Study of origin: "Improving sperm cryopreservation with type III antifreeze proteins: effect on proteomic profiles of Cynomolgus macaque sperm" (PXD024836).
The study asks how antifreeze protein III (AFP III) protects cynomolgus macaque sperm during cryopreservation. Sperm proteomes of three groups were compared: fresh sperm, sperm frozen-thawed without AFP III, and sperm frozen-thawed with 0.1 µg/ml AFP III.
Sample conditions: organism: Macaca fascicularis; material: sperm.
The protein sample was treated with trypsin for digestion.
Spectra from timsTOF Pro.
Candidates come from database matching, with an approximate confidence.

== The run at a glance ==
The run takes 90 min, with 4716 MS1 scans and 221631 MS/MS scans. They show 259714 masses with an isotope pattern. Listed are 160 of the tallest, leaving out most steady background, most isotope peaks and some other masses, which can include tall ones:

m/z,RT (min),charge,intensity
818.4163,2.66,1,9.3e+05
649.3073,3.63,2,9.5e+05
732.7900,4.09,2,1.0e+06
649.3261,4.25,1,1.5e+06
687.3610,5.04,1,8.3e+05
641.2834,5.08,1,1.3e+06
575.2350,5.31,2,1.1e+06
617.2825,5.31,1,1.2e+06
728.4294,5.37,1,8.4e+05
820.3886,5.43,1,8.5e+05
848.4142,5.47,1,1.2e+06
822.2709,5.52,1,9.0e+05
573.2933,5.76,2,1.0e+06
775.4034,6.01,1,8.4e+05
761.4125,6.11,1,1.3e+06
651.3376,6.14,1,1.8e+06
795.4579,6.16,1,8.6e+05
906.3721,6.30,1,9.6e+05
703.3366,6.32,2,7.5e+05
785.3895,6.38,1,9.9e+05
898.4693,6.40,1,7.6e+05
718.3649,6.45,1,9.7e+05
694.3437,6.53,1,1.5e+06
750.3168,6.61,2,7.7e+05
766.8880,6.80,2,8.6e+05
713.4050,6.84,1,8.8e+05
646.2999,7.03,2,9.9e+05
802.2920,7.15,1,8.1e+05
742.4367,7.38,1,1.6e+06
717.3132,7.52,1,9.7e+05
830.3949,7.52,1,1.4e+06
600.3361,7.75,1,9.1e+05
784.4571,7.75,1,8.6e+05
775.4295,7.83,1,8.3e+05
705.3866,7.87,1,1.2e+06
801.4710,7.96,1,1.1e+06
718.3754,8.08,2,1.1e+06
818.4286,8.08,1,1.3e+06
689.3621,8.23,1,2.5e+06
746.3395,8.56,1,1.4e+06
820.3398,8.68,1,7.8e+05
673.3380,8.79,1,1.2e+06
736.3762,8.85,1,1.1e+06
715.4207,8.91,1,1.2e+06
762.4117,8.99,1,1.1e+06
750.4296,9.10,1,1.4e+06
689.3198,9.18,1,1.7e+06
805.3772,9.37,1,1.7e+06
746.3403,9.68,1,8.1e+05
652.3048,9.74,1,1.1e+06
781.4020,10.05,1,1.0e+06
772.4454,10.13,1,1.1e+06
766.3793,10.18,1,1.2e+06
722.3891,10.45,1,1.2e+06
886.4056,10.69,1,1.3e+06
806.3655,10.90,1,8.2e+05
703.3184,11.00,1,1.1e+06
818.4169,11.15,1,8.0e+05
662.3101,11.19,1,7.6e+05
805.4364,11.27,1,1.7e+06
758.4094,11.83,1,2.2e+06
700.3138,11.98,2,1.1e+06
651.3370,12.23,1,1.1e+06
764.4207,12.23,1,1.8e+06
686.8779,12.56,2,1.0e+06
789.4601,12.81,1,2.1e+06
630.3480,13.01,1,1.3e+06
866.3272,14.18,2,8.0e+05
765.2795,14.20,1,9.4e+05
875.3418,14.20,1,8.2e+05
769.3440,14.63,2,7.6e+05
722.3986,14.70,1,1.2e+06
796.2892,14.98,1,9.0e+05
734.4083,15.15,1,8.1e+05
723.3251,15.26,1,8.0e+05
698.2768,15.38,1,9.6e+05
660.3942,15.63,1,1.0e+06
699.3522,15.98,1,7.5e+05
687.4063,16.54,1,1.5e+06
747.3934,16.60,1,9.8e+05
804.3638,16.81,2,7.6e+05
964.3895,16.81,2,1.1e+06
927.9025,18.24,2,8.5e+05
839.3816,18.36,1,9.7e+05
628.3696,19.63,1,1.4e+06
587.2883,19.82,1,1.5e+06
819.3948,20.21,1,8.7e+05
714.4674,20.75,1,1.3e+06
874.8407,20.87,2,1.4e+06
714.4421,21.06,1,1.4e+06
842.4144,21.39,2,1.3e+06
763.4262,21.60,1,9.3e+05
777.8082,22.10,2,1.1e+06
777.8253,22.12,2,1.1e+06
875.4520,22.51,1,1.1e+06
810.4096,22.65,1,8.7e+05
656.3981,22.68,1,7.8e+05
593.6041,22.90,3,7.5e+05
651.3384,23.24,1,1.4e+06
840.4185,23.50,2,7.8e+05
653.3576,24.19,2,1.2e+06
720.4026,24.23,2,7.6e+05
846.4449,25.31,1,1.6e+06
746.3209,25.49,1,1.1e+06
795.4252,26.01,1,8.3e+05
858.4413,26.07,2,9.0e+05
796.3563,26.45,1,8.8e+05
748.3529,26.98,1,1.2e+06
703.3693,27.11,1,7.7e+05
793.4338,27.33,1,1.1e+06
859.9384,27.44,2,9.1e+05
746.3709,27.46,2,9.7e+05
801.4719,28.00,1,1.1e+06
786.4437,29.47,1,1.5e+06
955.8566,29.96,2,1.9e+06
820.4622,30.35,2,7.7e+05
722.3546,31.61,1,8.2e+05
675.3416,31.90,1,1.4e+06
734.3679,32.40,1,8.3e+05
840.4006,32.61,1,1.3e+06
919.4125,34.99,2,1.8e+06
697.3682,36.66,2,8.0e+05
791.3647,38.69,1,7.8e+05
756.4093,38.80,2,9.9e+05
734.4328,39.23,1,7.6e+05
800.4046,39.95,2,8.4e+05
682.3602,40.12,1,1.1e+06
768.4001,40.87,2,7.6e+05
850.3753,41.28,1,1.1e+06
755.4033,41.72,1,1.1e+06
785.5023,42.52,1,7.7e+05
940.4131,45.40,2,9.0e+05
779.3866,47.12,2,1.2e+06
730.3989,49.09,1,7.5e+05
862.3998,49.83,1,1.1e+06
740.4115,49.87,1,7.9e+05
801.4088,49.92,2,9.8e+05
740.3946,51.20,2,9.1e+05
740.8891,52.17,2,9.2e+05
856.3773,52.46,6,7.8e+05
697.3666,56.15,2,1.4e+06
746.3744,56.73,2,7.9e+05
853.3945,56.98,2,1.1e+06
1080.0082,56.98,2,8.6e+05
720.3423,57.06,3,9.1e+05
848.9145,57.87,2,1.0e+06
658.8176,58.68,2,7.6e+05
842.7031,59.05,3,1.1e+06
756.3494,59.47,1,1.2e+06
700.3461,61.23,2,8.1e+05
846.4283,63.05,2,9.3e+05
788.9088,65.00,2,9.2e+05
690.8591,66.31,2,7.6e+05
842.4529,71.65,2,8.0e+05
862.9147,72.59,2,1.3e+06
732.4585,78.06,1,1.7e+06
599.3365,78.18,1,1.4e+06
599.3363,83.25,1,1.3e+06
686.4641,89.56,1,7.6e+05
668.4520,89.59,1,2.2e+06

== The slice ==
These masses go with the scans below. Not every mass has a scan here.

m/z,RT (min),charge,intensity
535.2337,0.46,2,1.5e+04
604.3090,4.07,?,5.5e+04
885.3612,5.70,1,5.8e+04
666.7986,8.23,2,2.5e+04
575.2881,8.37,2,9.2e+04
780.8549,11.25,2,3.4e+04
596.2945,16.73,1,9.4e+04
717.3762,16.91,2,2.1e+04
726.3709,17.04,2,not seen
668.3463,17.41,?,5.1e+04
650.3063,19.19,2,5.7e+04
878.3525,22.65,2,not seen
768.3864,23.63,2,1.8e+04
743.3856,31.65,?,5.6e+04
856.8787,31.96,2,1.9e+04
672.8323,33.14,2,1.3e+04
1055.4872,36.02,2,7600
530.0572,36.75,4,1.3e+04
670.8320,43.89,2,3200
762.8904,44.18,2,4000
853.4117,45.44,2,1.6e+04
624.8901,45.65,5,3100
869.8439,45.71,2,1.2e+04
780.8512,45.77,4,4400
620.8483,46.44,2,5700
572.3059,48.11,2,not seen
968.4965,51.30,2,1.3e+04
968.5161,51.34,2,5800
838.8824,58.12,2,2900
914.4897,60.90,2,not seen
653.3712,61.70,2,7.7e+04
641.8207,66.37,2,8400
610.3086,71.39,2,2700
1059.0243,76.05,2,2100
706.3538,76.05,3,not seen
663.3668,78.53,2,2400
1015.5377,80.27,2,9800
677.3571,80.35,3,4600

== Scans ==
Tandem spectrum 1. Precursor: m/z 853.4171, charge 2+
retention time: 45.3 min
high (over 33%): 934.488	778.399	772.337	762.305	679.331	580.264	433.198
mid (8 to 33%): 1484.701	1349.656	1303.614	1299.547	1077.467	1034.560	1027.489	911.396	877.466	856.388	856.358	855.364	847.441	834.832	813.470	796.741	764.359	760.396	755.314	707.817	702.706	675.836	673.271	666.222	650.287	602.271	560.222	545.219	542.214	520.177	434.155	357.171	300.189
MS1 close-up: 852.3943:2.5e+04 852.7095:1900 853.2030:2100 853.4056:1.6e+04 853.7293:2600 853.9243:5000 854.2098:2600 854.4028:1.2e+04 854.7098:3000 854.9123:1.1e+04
Best hit: NLESDNVGVVVFGNDK 99%
Annotated peaks:
| m/z | ion |
|---|---|
| 357.171 | b(3)+ |
| 433.198 | y(4)+ |
| 580.264 | y(5)+ |
| 673.271 | b(6)+ |
| 679.331 | y(6)+ |
| 755.314 | b(7)-NH3+ |
| 772.337 | b(7)+ |
| 778.399 | y(7)+ |
| 877.466 | y(8)+ |
| 911.396 | b(9)-NH3+ |
| 934.488 | y(9)+ |
| 1027.489 | b(10)+ |
| 1349.656 | y(13)+ |

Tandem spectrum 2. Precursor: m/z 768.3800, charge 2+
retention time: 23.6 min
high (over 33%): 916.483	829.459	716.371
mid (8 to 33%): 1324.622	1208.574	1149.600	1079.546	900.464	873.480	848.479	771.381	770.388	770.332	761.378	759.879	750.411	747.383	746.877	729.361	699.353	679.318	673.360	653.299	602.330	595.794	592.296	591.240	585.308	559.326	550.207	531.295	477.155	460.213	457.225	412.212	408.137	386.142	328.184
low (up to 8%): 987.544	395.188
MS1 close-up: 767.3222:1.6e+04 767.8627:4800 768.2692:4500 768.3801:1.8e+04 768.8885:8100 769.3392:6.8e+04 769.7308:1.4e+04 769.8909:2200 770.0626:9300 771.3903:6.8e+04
Best hit: LVDEYSLNAGK[Carbamyl]QR 90%
Annotated peaks:
| m/z | ion |
|---|---|
| 328.184 | b(3)+ |
| 408.137 | internal-DEY |
| 457.225 | b(4)+ |
| 531.295 | y(4)+ |
| 585.308 | y(5)-NH3+ |
| 595.794 | y(10)-H2O++ |
| 602.330 | y(5)+ |
| 653.299 | y(11)-H2O++ |
| 699.353 | y(6)-NH3+ |
| 716.371 | y(6)+ |
| 759.879 | precursor-NH3++ |
| 829.459 | y(7)+ |
| 916.483 | y(8)+ |
| 1079.546 | y(9)+ |
| 1208.574 | y(10)+ |

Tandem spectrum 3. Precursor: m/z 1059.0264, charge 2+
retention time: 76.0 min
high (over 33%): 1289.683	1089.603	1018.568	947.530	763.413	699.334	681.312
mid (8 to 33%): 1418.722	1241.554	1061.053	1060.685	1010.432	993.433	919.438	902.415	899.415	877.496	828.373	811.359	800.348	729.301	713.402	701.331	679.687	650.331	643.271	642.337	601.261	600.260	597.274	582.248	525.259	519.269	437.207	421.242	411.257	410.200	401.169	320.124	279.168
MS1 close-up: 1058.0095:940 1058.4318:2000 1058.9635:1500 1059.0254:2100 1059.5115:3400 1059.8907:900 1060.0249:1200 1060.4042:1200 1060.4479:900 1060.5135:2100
Best hit: YSSVYVEAEAAALLSDTSLK 99%
Annotated peaks:
| m/z | ion |
|---|---|
| 320.124 | b(3)-H2O+ |
| 582.248 | b(5)-H2O+ |
| 600.260 | b(5)+ |
| 650.331 | y(6)+ |
| 681.312 | b(6)-H2O+ |
| 699.334 | b(6)+ |
| 763.413 | y(7)+ |
| 828.373 | b(7)+ |
| 899.415 | b(8)+ |
| 947.530 | y(9)+ |
| 1010.432 | b(9)-H2O+ |
| 1018.568 | y(10)+ |
| 1089.603 | y(11)+ |
| 1241.554 | b(12)+ |
| 1289.683 | y(13)+ |
| 1418.722 | y(14)+ |

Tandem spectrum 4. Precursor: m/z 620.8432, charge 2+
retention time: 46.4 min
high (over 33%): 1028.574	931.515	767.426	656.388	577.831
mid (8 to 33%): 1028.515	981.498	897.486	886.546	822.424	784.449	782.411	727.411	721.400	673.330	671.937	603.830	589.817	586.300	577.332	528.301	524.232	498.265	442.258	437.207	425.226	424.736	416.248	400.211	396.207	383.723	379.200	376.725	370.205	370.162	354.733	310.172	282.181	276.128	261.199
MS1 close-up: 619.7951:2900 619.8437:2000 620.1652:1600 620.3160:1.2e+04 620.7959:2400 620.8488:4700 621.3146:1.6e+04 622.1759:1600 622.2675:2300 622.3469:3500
Best hit: N[Ammonia-loss]VIFQPVAELK 40%
Annotated peaks:
| m/z | ion |
|---|---|
| 282.181 | a(3)+ |
| 310.172 | b(3)+ |
| 383.723 | y(7)-H2O++ |
| 442.258 | y(4)-H2O+ |
| 656.388 | y(6)+ |
| 767.426 | y(7)-NH3+ |
| 784.449 | y(7)+ |
| 931.515 | y(8)+ |
| 981.498 | b(9)+ |

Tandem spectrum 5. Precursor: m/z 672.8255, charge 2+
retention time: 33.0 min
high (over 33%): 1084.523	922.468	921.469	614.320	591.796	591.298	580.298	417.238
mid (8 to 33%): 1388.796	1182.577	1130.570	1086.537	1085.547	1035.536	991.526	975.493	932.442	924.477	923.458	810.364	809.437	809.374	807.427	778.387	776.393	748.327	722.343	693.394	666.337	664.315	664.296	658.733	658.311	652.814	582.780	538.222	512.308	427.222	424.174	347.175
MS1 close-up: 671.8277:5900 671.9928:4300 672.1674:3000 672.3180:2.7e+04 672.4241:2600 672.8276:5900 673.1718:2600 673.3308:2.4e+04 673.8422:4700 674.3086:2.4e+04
Best hit: YPYNNLYLER 99%
Annotated peaks:
| m/z | ion |
|---|---|
| 417.238 | y(3)+ |
| 424.174 | b(3)+ |
| 538.222 | b(4)+ |
| 580.298 | y(4)+ |
| 582.780 | y(9)-NH3++ |
| 591.298 | y(9)++ |
| 591.796 | y(9)++ isotope |
| 664.315 | precursor-NH3++ |
| 693.394 | y(5)+ |
| 748.327 | b(6)-NH3+ |
| 807.427 | y(6)+ |
| 921.469 | y(7)+ |
| 922.468 | y(7)+ isotope |
| 1084.523 | y(8)+ |

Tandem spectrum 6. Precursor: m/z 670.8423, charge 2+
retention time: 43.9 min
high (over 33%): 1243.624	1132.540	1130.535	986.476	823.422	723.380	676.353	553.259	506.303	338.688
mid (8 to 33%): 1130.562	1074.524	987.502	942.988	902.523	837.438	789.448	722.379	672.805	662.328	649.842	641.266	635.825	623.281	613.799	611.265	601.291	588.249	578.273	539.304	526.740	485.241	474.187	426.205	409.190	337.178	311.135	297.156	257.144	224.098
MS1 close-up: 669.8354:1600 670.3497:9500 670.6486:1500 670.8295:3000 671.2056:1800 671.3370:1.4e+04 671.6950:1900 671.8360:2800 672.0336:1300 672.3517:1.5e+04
Best hit: PLGSYTTDFLAR 99%
Annotated peaks:
| m/z | ion |
|---|---|
| 337.178 | b(4)-H2O+ |
| 485.241 | y(8)-NH3++ |
| 506.303 | y(4)+ |
| 601.291 | b(6)-H2O+ |
| 613.799 | y(11)-NH3++ |
| 662.328 | precursor-NH3++ |
| 722.379 | y(6)+ |
| 823.422 | y(7)+ |
| 986.476 | y(8)+ |
| 1130.535 | y(10)+ |
| 1243.624 | y(11)+ |

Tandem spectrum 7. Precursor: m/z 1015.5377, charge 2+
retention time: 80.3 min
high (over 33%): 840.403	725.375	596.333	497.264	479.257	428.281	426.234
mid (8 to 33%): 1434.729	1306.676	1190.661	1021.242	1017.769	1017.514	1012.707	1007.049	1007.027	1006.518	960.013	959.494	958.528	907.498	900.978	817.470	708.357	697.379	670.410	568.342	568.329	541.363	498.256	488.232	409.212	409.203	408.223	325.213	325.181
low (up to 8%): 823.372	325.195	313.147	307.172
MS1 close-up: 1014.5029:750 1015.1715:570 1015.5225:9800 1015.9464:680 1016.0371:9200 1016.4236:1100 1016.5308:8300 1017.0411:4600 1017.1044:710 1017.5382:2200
Best hit: NPLTAVEDPYLFELPALK 99%
Annotated peaks:
| m/z | ion |
|---|---|
| 307.172 | b(3)-H2O+ |
| 325.181 | b(3)+ |
| 408.223 | b(4)-H2O+ |
| 409.212 | b(4)-NH3+ |
| 426.234 | b(4)+ |
| 428.281 | y(4)+ |
| 479.257 | b(5)-H2O+ |
| 497.264 | b(5)+ |
| 541.363 | y(5)+ |
| 568.342 | a(6)+ |
| 596.333 | b(6)+ |
| 670.410 | y(6)+ |
| 697.379 | a(7)+ |
| 708.357 | b(7)-NH3+ |
| 725.375 | b(7)+ |
| 817.470 | y(7)+ |
| 823.372 | b(8)-NH3+ |
| 840.403 | b(8)+ |
| 900.978 | y(16)-H2O++ |
| 958.528 | y(17)++ |
| 1006.518 | precursor-H2O++ |
| 1007.027 | precursor-NH3++ |
| 1190.661 | y(10)+ |
| 1434.729 | y(12)+ |

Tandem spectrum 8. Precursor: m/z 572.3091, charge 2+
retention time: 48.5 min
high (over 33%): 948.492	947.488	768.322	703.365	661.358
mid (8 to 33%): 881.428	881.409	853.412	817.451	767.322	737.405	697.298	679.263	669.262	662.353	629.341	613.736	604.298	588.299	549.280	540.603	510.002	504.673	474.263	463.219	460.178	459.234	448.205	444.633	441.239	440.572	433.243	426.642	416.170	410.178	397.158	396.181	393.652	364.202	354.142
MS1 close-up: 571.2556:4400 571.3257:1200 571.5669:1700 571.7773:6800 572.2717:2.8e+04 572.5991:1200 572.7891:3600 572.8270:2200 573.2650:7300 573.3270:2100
Best hit: PVMLVGNAGTGK 55%
Annotated peaks:
| m/z | ion |
|---|---|
| 433.243 | y(5)+ |
| 604.298 | y(7)+ |
| 703.365 | y(8)+ |
| 947.488 | y(10)+ |

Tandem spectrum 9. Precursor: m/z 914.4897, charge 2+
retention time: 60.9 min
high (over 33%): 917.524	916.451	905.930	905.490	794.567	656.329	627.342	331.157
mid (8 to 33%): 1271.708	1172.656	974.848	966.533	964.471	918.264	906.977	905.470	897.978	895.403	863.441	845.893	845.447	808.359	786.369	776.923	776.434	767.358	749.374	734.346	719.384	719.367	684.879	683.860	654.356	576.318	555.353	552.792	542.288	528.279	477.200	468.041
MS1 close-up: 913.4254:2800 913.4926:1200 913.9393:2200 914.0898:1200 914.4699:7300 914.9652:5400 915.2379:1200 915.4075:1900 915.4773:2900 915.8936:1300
Best hit: KGDIQNPVLSSINAIMK 70%
Annotated peaks:
| m/z | ion |
|---|---|
| 542.288 | b(5)+ |
| 576.318 | y(5)+ |
| 656.329 | b(6)+ |
| 683.860 | b(13)++ |
| 719.384 | b(14)++ |
| 776.434 | y(7)+ |
| 845.447 | y(8)-H2O+ |
| 863.441 | y(8)+ |
| 905.490 | precursor-H2O++ |
| 1172.656 | y(11)+ |

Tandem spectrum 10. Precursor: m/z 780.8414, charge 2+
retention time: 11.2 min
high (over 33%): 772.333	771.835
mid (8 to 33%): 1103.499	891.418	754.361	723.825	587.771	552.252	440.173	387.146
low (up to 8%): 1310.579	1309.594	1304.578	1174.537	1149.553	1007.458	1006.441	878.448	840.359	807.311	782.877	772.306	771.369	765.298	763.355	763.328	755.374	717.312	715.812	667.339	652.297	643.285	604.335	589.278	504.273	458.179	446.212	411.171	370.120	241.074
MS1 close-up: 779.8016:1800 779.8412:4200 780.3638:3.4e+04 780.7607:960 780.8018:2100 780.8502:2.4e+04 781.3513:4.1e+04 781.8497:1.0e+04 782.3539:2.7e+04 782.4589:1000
Best hit: QEEAPDHSYESLR 99%
Annotated peaks:
| m/z | ion |
|---|---|
| 241.074 | b(2)-NH3+ |
| 370.120 | b(3)-NH3+ |
| 387.146 | b(3)+ |
| 440.173 | b(4)-H2O+ |
| 446.212 | y(7)++ |
| 458.179 | b(4)+ |
| 504.273 | y(4)+ |
| 552.252 | y(9)++ |
| 587.771 | y(10)++ |
| 643.285 | y(11)-H2O++ |
| 652.297 | y(11)++ |
| 667.339 | y(5)+ |
| 754.361 | y(6)+ |
| 771.835 | precursor-H2O++ |
| 772.333 | precursor-NH3++ |
| 807.311 | b(7)+ |
| 891.418 | y(7)+ |
| 1006.441 | y(8)+ |
| 1103.499 | y(9)+ |
| 1174.537 | y(10)+ |

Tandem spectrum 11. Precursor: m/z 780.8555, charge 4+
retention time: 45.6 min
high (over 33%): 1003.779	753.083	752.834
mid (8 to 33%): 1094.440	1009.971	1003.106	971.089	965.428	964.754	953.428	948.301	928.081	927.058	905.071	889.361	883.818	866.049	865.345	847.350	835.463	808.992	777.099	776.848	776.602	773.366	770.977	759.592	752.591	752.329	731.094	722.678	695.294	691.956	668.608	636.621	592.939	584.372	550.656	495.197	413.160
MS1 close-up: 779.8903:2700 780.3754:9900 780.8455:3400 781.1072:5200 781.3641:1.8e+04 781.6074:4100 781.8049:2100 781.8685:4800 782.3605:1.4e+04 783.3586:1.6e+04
Best hit: LPEADYHEFLEC[Carbamidomethyl]AHEAC[Carbamidomethyl]NVHNLQPVK 90%
Annotated peaks:
| m/z | ion |
|---|---|
| 413.160 | internal-PEAD |
| 584.372 | y(5)+ |
| 592.939 | y(15)+++ |
| 722.678 | y(18)+++ |
| 752.834 | b(12)++ |
| 773.366 | y(13)++ |
| 776.602 | precursor-NH3++++ |
| 776.848 | precursor-NH3++++ isotope |
| 777.099 | precursor-NH3++++ 2nd isotope |
| 835.463 | y(7)+ |
| 953.428 | y(16)++ |
| 1003.106 | y(25)+++ |
| 1009.971 | y(17)++ |

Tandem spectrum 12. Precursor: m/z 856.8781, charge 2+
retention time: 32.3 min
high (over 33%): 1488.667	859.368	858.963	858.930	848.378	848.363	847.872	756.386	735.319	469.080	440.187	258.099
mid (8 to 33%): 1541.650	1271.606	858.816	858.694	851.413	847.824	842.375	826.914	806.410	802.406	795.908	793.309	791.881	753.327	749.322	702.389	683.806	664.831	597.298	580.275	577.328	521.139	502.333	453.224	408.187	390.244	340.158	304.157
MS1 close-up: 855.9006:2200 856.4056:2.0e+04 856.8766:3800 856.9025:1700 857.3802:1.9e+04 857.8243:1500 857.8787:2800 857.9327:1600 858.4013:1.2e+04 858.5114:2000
Best hit: HSC[Carbamidomethyl]GFSYEQDLTLR 70%
Annotated peaks:
| m/z | ion |
|---|---|
| 502.333 | y(4)+ |
| 664.831 | y(11)++ |
| 847.872 | precursor-H2O++ |
| 848.378 | precursor-NH3++ |
| 1271.606 | y(10)+ |
| 1488.667 | y(12)+ |

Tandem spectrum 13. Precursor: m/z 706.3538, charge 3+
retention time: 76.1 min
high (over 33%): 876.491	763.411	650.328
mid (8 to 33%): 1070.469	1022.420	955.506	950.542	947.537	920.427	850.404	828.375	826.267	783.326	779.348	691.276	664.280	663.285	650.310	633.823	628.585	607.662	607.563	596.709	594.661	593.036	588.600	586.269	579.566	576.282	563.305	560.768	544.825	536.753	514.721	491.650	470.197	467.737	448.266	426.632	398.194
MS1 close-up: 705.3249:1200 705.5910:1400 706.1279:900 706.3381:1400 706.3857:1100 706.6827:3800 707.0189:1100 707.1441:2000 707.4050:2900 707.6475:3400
The same neutral mass as scan 3, in a different charge state and at about the same time. Recurring here: that scan's b(7)+, y(6)+, y(7)+ and y(9)+.
Best hit: YSSVYVEAEAAALLSDTSLK 90%
Annotated peaks:
| m/z | ion |
|---|---|
| 448.266 | y(4)+ |
| 563.305 | y(5)+ |
| 650.328 | y(6)+ |
| 763.411 | y(7)+ |
| 828.375 | b(7)+ |
| 876.491 | y(8)+ |
| 947.537 | y(9)+ |

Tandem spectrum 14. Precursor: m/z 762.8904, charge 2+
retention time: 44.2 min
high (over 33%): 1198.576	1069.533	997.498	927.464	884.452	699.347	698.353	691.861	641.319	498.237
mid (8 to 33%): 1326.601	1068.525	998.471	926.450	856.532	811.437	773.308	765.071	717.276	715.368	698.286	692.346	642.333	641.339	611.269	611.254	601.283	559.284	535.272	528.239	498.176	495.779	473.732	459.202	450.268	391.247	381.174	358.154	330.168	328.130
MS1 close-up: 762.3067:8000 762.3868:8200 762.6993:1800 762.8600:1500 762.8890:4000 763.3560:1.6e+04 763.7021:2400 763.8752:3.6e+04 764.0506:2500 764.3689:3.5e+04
Best hit: unknown
Several fragments fit a peptide of similar m/z: TVEEAADLSLGYMK/2 at m/z 763.87, with b(3)+ 330.168, y(4)+ 498.237, b(6)+ 601.283, y(6)+ 698.353, y(7)+ 811.437, y(9)+ 997.498

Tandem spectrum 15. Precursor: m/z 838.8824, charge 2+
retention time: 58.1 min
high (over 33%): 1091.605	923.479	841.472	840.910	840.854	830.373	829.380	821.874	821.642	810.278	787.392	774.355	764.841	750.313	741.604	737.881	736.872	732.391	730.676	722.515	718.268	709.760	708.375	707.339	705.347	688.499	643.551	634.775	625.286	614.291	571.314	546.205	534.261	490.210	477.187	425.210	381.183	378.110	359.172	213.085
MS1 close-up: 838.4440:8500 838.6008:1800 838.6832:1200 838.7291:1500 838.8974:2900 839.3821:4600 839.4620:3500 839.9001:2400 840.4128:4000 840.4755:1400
Best hit: unidentified

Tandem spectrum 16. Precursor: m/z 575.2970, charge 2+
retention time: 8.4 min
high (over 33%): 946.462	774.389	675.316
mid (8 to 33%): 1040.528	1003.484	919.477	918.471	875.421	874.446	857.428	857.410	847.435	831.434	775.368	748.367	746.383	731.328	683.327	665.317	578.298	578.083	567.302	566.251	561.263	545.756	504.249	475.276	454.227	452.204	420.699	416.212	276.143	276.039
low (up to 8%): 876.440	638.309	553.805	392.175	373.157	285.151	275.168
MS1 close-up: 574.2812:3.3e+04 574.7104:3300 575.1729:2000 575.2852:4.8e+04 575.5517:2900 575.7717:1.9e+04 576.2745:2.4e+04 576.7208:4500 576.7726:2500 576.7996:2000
Best hit: HVGD[Dehydrated]LGNVTAGK 75%
Annotated peaks:
| m/z | ion |
|---|---|
| 275.168 | y(3)+ |
| 276.143 | b(3)-H2O+ |
| 285.151 | internal-LGN |
| 373.157 | b(4)-H2O+ |
| 475.276 | y(5)+ |
| 504.249 | b(5)+ |
| 561.263 | b(6)+ |
| 675.316 | b(7)+ |
| 746.383 | a(8)+ |
| 774.389 | b(8)+ |
| 847.435 | a(9)+ |
| 857.428 | b(9)-H2O+ |
| 875.421 | b(9)+ |
| 918.471 | a(10)+ |
| 946.462 | b(10)+ |
| 1003.484 | b(11)+ |

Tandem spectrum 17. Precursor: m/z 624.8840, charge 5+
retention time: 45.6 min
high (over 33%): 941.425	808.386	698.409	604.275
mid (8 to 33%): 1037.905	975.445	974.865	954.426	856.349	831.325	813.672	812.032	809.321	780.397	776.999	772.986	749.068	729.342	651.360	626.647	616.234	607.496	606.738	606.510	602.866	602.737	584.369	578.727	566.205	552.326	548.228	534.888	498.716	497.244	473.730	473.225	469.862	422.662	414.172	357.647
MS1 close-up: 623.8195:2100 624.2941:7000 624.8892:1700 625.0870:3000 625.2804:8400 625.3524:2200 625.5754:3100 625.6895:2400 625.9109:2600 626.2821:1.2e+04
Best hit: LPEADYHEFLEC[Carbamidomethyl]AHEAC[Carbamidomethyl]NVHNLQPVK 60%
Annotated peaks:
| m/z | ion |
|---|---|
| 584.369 | y(5)+ |
| 698.409 | y(6)+ |

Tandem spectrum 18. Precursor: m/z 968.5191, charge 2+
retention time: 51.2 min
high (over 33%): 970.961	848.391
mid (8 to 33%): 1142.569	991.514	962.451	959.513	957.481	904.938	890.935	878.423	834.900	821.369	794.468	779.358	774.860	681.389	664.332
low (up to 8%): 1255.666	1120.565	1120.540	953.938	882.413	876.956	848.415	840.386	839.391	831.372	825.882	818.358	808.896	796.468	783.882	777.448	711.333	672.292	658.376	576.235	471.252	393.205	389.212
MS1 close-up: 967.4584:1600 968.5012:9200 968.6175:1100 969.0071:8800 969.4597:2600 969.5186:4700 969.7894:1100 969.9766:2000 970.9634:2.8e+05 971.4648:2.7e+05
Best hit: ALQTGPLLGQPDSLELQR 85%
Annotated peaks:
| m/z | ion |
|---|---|
| 471.252 | b(5)+ |
| 658.376 | y(5)+ |
| 681.389 | b(7)+ |
| 777.448 | b(8)-NH3+ |
| 794.468 | b(8)+ |
| 957.481 | y(8)+ |
| 959.513 | precursor-H2O++ |
| 1142.569 | y(10)+ |
| 1255.666 | y(11)+ |

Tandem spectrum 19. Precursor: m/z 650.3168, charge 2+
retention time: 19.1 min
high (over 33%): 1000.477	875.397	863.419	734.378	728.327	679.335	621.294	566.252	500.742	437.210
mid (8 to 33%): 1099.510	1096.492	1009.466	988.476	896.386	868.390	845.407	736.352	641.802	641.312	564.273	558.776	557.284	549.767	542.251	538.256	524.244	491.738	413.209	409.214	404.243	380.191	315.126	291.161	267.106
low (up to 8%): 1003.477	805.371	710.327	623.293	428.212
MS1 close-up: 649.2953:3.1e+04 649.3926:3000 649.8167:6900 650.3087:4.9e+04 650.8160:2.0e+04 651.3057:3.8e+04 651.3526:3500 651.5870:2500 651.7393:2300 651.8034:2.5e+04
Best hit: GEIHEIGC[Carbamidomethyl]LSGK 99%
Annotated peaks:
| m/z | ion |
|---|---|
| 267.106 | internal-HE |
| 291.161 | y(3)+ |
| 380.191 | internal-EIH |
| 404.243 | y(4)+ |
| 409.214 | a(4)+ |
| 437.210 | b(4)+ |
| 491.738 | y(9)-H2O++ |
| 500.742 | y(9)++ |
| 538.256 | a(5)+ |
| 557.284 | y(10)++ |
| 564.273 | y(5)+ |
| 566.252 | b(5)+ |
| 621.294 | y(6)+ |
| 641.312 | precursor-H2O++ |
| 641.802 | precursor-NH3++ |
| 679.335 | b(6)+ |
| 734.378 | y(7)+ |
| 736.352 | b(7)+ |
| 845.407 | y(8)-H2O+ |
| 863.419 | y(8)+ |
| 868.390 | a(8)+ |
| 896.386 | b(8)+ |
| 1000.477 | y(9)+ |
| 1009.466 | b(9)+ |
| 1096.492 | b(10)+ |

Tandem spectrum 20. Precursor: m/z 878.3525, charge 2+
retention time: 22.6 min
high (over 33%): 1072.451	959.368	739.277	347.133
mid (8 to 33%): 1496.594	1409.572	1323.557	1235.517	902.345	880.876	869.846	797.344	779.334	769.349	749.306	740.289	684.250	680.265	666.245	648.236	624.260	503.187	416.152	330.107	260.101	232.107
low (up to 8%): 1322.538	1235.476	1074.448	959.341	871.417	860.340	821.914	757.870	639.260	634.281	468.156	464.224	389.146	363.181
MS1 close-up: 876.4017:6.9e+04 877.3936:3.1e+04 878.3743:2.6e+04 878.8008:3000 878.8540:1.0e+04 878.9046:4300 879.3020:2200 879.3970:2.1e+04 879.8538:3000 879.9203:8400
Best hit: C[Carbamidomethyl]VSSSYLGYDC[Carbamidomethyl]TTDK 99%
Annotated peaks:
| m/z | ion |
|---|---|
| 232.107 | a(2)+ |
| 260.101 | b(2)+ |
| 347.133 | b(3)+ |
| 363.181 | y(3)+ |
| 416.152 | b(4)-H2O+ |
| 464.224 | y(4)+ |
| 503.187 | b(5)-H2O+ |
| 624.260 | y(5)+ |
| 666.245 | b(6)-H2O+ |
| 684.250 | b(6)+ |
| 739.277 | y(6)+ |
| 740.289 | y(13)-NH3++ |
| 769.349 | a(7)+ |
| 779.334 | b(7)-H2O+ |
| 797.344 | b(7)+ |
| 869.846 | precursor-NH3++ |
| 902.345 | y(7)+ |
| 959.368 | y(8)+ |
| 1072.451 | y(9)+ |
| 1235.517 | y(10)+ |
| 1322.538 | y(11)+ |
| 1409.572 | y(12)+ |
| 1496.594 | y(13)+ |

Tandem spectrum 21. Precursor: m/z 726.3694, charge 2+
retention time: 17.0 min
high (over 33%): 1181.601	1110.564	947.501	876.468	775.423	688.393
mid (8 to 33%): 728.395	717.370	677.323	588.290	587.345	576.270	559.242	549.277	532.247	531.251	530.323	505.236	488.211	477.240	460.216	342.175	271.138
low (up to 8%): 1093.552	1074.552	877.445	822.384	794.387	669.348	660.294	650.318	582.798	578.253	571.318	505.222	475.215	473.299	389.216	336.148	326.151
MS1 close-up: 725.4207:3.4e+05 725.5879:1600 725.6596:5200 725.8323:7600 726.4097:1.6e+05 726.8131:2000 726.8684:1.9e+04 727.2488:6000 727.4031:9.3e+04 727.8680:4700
Best hit: GNVAYATSTGGIVNK 99%
Annotated peaks:
| m/z | ion |
|---|---|
| 271.138 | b(3)+ |
| 342.175 | b(4)+ |
| 473.299 | y(4)+ |
| 477.240 | a(5)+ |
| 488.211 | b(5)-NH3+ |
| 505.236 | b(5)+ |
| 530.323 | y(5)+ |
| 559.242 | b(6)-NH3+ |
| 576.270 | b(6)+ |
| 582.798 | y(12)-NH3++ |
| 587.345 | y(6)+ |
| 660.294 | b(7)-NH3+ |
| 677.323 | b(7)+ |
| 688.393 | y(7)+ |
| 717.370 | precursor-H2O++ |
| 775.423 | y(8)+ |
| 876.468 | y(9)+ |
| 947.501 | y(10)+ |
| 1093.552 | y(11)-NH3+ |
| 1110.564 | y(11)+ |
| 1181.601 | y(12)+ |

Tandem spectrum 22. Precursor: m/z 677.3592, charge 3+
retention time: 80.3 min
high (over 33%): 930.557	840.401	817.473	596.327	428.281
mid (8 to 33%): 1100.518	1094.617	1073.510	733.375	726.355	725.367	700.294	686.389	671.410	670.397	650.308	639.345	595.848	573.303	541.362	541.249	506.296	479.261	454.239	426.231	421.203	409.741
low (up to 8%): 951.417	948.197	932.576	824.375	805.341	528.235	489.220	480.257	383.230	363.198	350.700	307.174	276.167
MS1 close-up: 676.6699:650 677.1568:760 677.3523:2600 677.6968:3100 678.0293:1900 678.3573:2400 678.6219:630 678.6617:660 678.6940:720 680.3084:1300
Same neutral mass as scan 7, in a different charge state and at about the same time. The peaks in common include scan 7's b(4)+, b(6)+, b(7)+, b(8)+, y(4)+, y(5)+, y(6)+ and y(7)+.
Best hit: NPLTAVEDPYLFELPALK 90%
Annotated peaks:
| m/z | ion |
|---|---|
| 307.174 | b(3)-H2O+ |
| 426.231 | b(4)+ |
| 428.281 | y(4)+ |
| 479.261 | b(5)-H2O+ |
| 541.362 | y(5)+ |
| 595.848 | y(10)++ |
| 596.327 | b(6)+ |
| 639.345 | y(17)+++ |
| 650.308 | internal-PYLFE |
| 670.397 | y(6)+ |
| 725.367 | b(7)+ |
| 817.473 | y(7)+ |
| 840.401 | b(8)+ |
| 930.557 | y(8)+ |
| 1100.518 | b(10)+ |

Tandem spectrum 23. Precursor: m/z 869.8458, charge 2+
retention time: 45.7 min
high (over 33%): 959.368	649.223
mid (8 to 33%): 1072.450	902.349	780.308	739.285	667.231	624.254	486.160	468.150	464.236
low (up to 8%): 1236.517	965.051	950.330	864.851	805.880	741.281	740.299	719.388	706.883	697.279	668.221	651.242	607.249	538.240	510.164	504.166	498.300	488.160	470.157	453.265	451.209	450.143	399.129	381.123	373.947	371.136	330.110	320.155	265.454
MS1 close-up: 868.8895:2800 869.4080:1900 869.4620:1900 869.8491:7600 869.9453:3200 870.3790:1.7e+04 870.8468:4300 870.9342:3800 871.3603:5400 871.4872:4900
Against scan 20, this peptide measures about 17.01 Da lighter. Recurring here: scan 20's y(4)+, y(5)+, y(6)+, y(7)+, y(8)+ and y(9)+. Shifted by that mass: that scan's b(6)+ to 667.231.
Best hit: C[Pyro-carbamidomethyl]VSSSYLGYDC[Carbamidomethyl]TTDK 70%
Annotated peaks:
| m/z | ion |
|---|---|
| 330.110 | b(3)+ |
| 399.129 | b(4)-H2O+ |
| 464.236 | y(4)+ |
| 486.160 | b(5)-H2O+ |
| 504.166 | b(5)+ |
| 624.254 | y(5)+ |
| 649.223 | b(6)-H2O+ |
| 667.231 | b(6)+ |
| 739.285 | y(6)+ |
| 740.299 | y(13)-NH3++ |
| 780.308 | b(7)+ |
| 902.349 | y(7)+ |
| 959.368 | y(8)+ |
| 1072.450 | y(9)+ |

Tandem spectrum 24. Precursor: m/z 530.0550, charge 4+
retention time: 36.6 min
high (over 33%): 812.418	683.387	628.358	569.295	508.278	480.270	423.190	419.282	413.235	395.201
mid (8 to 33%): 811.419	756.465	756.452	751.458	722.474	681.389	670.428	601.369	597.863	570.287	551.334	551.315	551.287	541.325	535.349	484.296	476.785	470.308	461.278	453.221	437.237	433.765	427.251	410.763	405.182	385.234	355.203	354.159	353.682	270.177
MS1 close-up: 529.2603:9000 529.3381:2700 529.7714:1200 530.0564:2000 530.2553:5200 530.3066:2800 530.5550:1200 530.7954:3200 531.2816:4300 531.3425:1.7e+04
Best hit: SKPTTLKPIILNEIVDAHK 40%; alternatively SKPTTLKPIILNEIIDGHK 40%
Different peptides fit this precursor.
Annotated peaks under the best match:
| m/z | ion |
|---|---|
| 355.203 | y(3)+ |
| 413.235 | internal-PTTL |
| 423.190 | internal-VDAH |
| 427.251 | b(8)++ |
| 541.325 | internal-PTTLK |
| 551.287 | y(5)-H2O+ |
| 569.295 | y(5)+ |
| 628.358 | b(6)+ |
| 681.389 | y(12)++ |
| 756.452 | b(7)+ |
| 811.419 | y(7)+ |

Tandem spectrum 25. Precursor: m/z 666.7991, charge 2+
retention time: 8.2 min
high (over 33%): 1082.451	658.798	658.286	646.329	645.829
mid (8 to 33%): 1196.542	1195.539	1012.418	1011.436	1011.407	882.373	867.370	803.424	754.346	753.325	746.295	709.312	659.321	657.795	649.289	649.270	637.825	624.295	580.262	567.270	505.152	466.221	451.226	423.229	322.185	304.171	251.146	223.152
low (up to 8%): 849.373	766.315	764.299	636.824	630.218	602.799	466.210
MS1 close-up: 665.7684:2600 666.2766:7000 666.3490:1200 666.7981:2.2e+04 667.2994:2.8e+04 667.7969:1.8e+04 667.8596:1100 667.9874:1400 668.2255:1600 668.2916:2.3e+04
Best hit: HLAEEEGTFGDK 99%
Annotated peaks:
| m/z | ion |
|---|---|
| 223.152 | a(2)+ |
| 251.146 | b(2)+ |
| 304.171 | b(3)-H2O+ |
| 322.185 | b(3)+ |
| 423.229 | a(4)+ |
| 451.226 | b(4)+ |
| 466.221 | y(4)+ |
| 567.270 | y(5)+ |
| 580.262 | b(5)+ |
| 624.295 | y(6)+ |
| 657.795 | precursor-H2O++ |
| 658.286 | precursor-NH3++ |
| 709.312 | b(6)+ |
| 753.325 | y(7)+ |
| 766.315 | b(7)+ |
| 849.373 | b(8)-H2O+ |
| 867.370 | b(8)+ |
| 882.373 | y(8)+ |
| 1011.436 | y(9)+ |
| 1082.451 | y(10)+ |
| 1195.539 | y(11)+ |
| 1196.542 | y(11)+ isotope |

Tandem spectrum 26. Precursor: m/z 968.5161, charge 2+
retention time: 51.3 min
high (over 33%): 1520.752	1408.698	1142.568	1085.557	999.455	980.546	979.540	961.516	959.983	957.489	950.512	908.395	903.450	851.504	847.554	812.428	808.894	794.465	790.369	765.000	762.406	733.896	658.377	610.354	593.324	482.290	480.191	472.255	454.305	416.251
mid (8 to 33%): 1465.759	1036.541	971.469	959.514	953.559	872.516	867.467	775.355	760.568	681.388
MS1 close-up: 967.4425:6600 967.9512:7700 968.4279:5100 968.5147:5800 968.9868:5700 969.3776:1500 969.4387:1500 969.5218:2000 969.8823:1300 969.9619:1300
The same precursor as scan 18 and at about the same time. Shared peaks include that scan's b(7)+, b(8)+, y(5)+, y(8)+ and y(10)+.
Best hit: ALQTGPLLGQPDSLELQR 90%
Annotated peaks:
| m/z | ion |
|---|---|
| 416.251 | y(3)+ |
| 658.377 | y(5)+ |
| 681.388 | b(7)+ |
| 794.465 | b(8)+ |
| 812.428 | y(15)++ |
| 851.504 | b(9)+ |
| 867.467 | y(16)-H2O++ |
| 957.489 | y(8)+ |
| 959.514 | precursor-H2O++ |
| 979.540 | b(10)+ |
| 980.546 | b(10)+ isotope |
| 1085.557 | y(9)+ |
| 1142.568 | y(10)+ |
| 1465.759 | y(13)+ |
| 1520.752 | b(15)+ |

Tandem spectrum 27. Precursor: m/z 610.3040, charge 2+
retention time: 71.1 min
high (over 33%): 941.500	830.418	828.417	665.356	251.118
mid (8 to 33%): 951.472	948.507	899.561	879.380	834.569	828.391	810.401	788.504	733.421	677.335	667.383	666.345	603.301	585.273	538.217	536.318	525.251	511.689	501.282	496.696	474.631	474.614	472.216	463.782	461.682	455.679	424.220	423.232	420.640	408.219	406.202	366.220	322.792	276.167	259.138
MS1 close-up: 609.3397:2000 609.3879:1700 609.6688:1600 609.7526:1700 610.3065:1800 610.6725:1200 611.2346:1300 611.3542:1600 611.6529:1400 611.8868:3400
Best hit: FMIYELFTR 99%
Annotated peaks:
| m/z | ion |
|---|---|
| 251.118 | a(2)+ |
| 259.138 | y(2)-NH3+ |
| 276.167 | y(2)+ |
| 406.202 | y(3)-NH3+ |
| 423.232 | y(3)+ |
| 536.318 | y(4)+ |
| 665.356 | y(5)+ |
| 810.401 | y(6)-H2O+ |
| 828.417 | y(6)+ |
| 941.500 | y(7)+ |

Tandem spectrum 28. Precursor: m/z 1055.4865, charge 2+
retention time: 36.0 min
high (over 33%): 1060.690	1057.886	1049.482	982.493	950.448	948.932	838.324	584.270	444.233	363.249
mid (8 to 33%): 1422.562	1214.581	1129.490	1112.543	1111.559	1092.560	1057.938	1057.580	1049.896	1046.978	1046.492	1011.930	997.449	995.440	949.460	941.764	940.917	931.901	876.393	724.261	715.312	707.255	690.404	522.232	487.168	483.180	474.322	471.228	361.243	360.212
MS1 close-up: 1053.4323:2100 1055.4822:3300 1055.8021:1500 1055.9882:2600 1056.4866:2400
Best hit: NVQQNEDATQYEESILTK 90%
Annotated peaks:
| m/z | ion |
|---|---|
| 361.243 | y(3)+ |
| 474.322 | y(4)+ |
| 487.168 | internal-QNED |
| 584.270 | b(5)+ |
| 876.393 | y(15)-NH3++ |
| 948.932 | y(16)++ |
| 982.493 | y(8)+ |
| 1046.492 | precursor-H2O++ |
| 1046.978 | precursor-NH3++ |

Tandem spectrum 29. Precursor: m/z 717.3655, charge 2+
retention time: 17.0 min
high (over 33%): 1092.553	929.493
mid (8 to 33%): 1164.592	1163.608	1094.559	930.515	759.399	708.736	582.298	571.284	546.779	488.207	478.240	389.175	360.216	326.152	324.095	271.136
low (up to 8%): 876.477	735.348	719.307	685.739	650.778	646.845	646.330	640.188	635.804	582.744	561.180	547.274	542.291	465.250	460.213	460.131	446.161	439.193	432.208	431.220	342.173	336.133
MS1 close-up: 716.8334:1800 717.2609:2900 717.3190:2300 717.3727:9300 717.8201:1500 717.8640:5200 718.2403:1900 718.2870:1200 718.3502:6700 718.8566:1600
Best hit: GNVAYATST[Dehydrated]GGIVNK 15%; alternatively GNVAYAT[Dehydrated]STGGIVNK 10%; alternatively GNVAYATS[Dehydrated]TGGIVNK 10%
These differ only in where the modification sits.
Annotated peaks under the best match:
| m/z | ion |
|---|---|
| 271.136 | b(3)+ |
| 342.173 | b(4)+ |
| 360.216 | y(3)+ |
| 465.250 | y(10)++ |
| 488.207 | b(5)-NH3+ |
| 546.779 | y(11)++ |
| 582.298 | y(12)++ |
| 929.493 | y(10)+ |
| 1092.553 | y(11)+ |

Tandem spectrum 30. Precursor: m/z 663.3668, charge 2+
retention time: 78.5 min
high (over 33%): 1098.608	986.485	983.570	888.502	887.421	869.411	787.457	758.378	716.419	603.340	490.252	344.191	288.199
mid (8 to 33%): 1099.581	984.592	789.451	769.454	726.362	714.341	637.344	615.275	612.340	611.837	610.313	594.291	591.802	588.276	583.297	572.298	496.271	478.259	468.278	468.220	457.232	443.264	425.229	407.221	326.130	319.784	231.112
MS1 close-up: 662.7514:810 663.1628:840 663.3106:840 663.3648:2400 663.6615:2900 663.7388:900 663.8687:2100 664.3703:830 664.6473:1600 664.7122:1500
Best hit: NID[Dehydrated]LTAIISDLR 40%; alternatively NIDLT[Dehydrated]AIISDLR 10%
These differ only in where the modification sits.
Annotated peaks under the best match:
| m/z | ion |
|---|---|
| 288.199 | y(2)+ |
| 490.252 | y(4)+ |
| 603.340 | y(5)+ |
| 610.313 | b(6)+ |
| 716.419 | y(6)+ |
| 769.454 | y(7)-H2O+ |
| 787.457 | y(7)+ |
| 888.502 | y(8)+ |
| 983.570 | y(9)-H2O+ |
| 1098.608 | y(10)+ |

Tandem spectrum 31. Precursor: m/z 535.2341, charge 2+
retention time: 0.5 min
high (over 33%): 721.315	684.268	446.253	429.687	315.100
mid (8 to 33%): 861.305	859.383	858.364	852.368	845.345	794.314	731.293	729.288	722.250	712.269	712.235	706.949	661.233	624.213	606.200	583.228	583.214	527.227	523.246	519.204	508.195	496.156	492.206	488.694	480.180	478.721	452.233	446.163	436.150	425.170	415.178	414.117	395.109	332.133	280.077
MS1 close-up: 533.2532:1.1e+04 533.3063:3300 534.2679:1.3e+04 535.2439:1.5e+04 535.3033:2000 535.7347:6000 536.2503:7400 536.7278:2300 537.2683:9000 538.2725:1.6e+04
Best hit: NPHC[Carbamidomethyl]DLGEK 99%
Annotated peaks:
| m/z | ion |
|---|---|
| 332.133 | b(3)-NH3+ |
| 415.178 | internal-DLGE |
| 429.687 | y(7)++ |
| 446.163 | internal-C[Carbamidomethyl]DLG |
| 446.253 | y(4)+ |
| 606.200 | b(5)-H2O+ |
| 624.213 | b(5)+ |
| 721.315 | y(6)+ |
| 794.314 | b(7)+ |
| 858.364 | y(7)+ |

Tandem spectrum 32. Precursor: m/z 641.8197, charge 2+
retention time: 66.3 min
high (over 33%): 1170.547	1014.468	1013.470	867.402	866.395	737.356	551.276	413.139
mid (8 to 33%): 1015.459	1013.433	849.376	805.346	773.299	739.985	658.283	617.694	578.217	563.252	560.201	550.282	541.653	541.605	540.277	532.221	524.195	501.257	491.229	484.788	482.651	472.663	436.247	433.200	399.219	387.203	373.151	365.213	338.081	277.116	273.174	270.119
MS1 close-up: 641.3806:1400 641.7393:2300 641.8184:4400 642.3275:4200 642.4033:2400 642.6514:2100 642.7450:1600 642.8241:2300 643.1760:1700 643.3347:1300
Best hit: LGVFEWDAFAK 50%; alternatively IGVFEWDAFAK 50%
The sequence fits with Ile and with Leu.
Annotated peaks under the best match:
| m/z | ion |
|---|---|
| 365.213 | y(3)+ |
| 433.200 | internal-GVFE |
| 436.247 | y(4)+ |
| 551.276 | y(5)+ |
| 578.217 | internal-FEWD |
| 737.356 | y(6)+ |
| 849.376 | y(7)-NH3+ |
| 866.395 | y(7)+ |
| 1013.470 | y(8)+ |

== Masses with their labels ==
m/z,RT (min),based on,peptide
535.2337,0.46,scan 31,NPHC[Carbamidomethyl]DLGEK
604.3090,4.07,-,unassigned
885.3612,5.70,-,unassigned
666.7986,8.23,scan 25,HLAEEEGTFGDK
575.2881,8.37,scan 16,HVGD[Dehydrated]LGNVTAGK (uncertain)
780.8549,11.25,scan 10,QEEAPDHSYESLR
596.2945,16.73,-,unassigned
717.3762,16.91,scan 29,GNVAYATST[Dehydrated]GGIVNK (only a guess)
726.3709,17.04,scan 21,GNVAYATSTGGIVNK
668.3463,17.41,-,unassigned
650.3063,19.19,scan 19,GEIHEIGC[Carbamidomethyl]LSGK
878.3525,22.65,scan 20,C[Carbamidomethyl]VSSSYLGYDC[Carbamidomethyl]TTDK
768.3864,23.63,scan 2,LVDEYSLNAGK[Carbamyl]QR
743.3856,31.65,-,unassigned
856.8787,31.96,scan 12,HSC[Carbamidomethyl]GFSYEQDLTLR (uncertain)
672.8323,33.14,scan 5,YPYNNLYLER
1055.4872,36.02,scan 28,NVQQNEDATQYEESILTK
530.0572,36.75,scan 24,SKPTTLKPIILNEIVDAHK (only a guess)
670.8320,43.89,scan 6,PLGSYTTDFLAR
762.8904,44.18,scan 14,unassigned
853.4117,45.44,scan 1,NLESDNVGVVVFGNDK
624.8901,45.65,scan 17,LPEADYHEFLEC[Carbamidomethyl]AHEAC[Carbamidomethyl]NVHNLQPVK (uncertain)
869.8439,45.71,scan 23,C[Pyro-carbamidomethyl]VSSSYLGYDC[Carbamidomethyl]TTDK (uncertain)
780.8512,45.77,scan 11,LPEADYHEFLEC[Carbamidomethyl]AHEAC[Carbamidomethyl]NVHNLQPVK
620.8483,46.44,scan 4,N[Ammonia-loss]VIFQPVAELK (only a guess)
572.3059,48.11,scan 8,PVMLVGNAGTGK (uncertain)
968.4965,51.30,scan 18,ALQTGPLLGQPDSLELQR
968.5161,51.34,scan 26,ALQTGPLLGQPDSLELQR
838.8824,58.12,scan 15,unassigned
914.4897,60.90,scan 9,KGDIQNPVLSSINAIMK (uncertain)
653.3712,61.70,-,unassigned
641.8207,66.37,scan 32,LGVFEWDAFAK (I or L uncertain)
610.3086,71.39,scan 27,FMIYELFTR
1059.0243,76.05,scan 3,YSSVYVEAEAAALLSDTSLK
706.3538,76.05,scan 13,YSSVYVEAEAAALLSDTSLK
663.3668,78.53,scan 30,NID[Dehydrated]LTAIISDLR (only a guess)
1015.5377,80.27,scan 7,NPLTAVEDPYLFELPALK
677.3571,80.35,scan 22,NPLTAVEDPYLFELPALK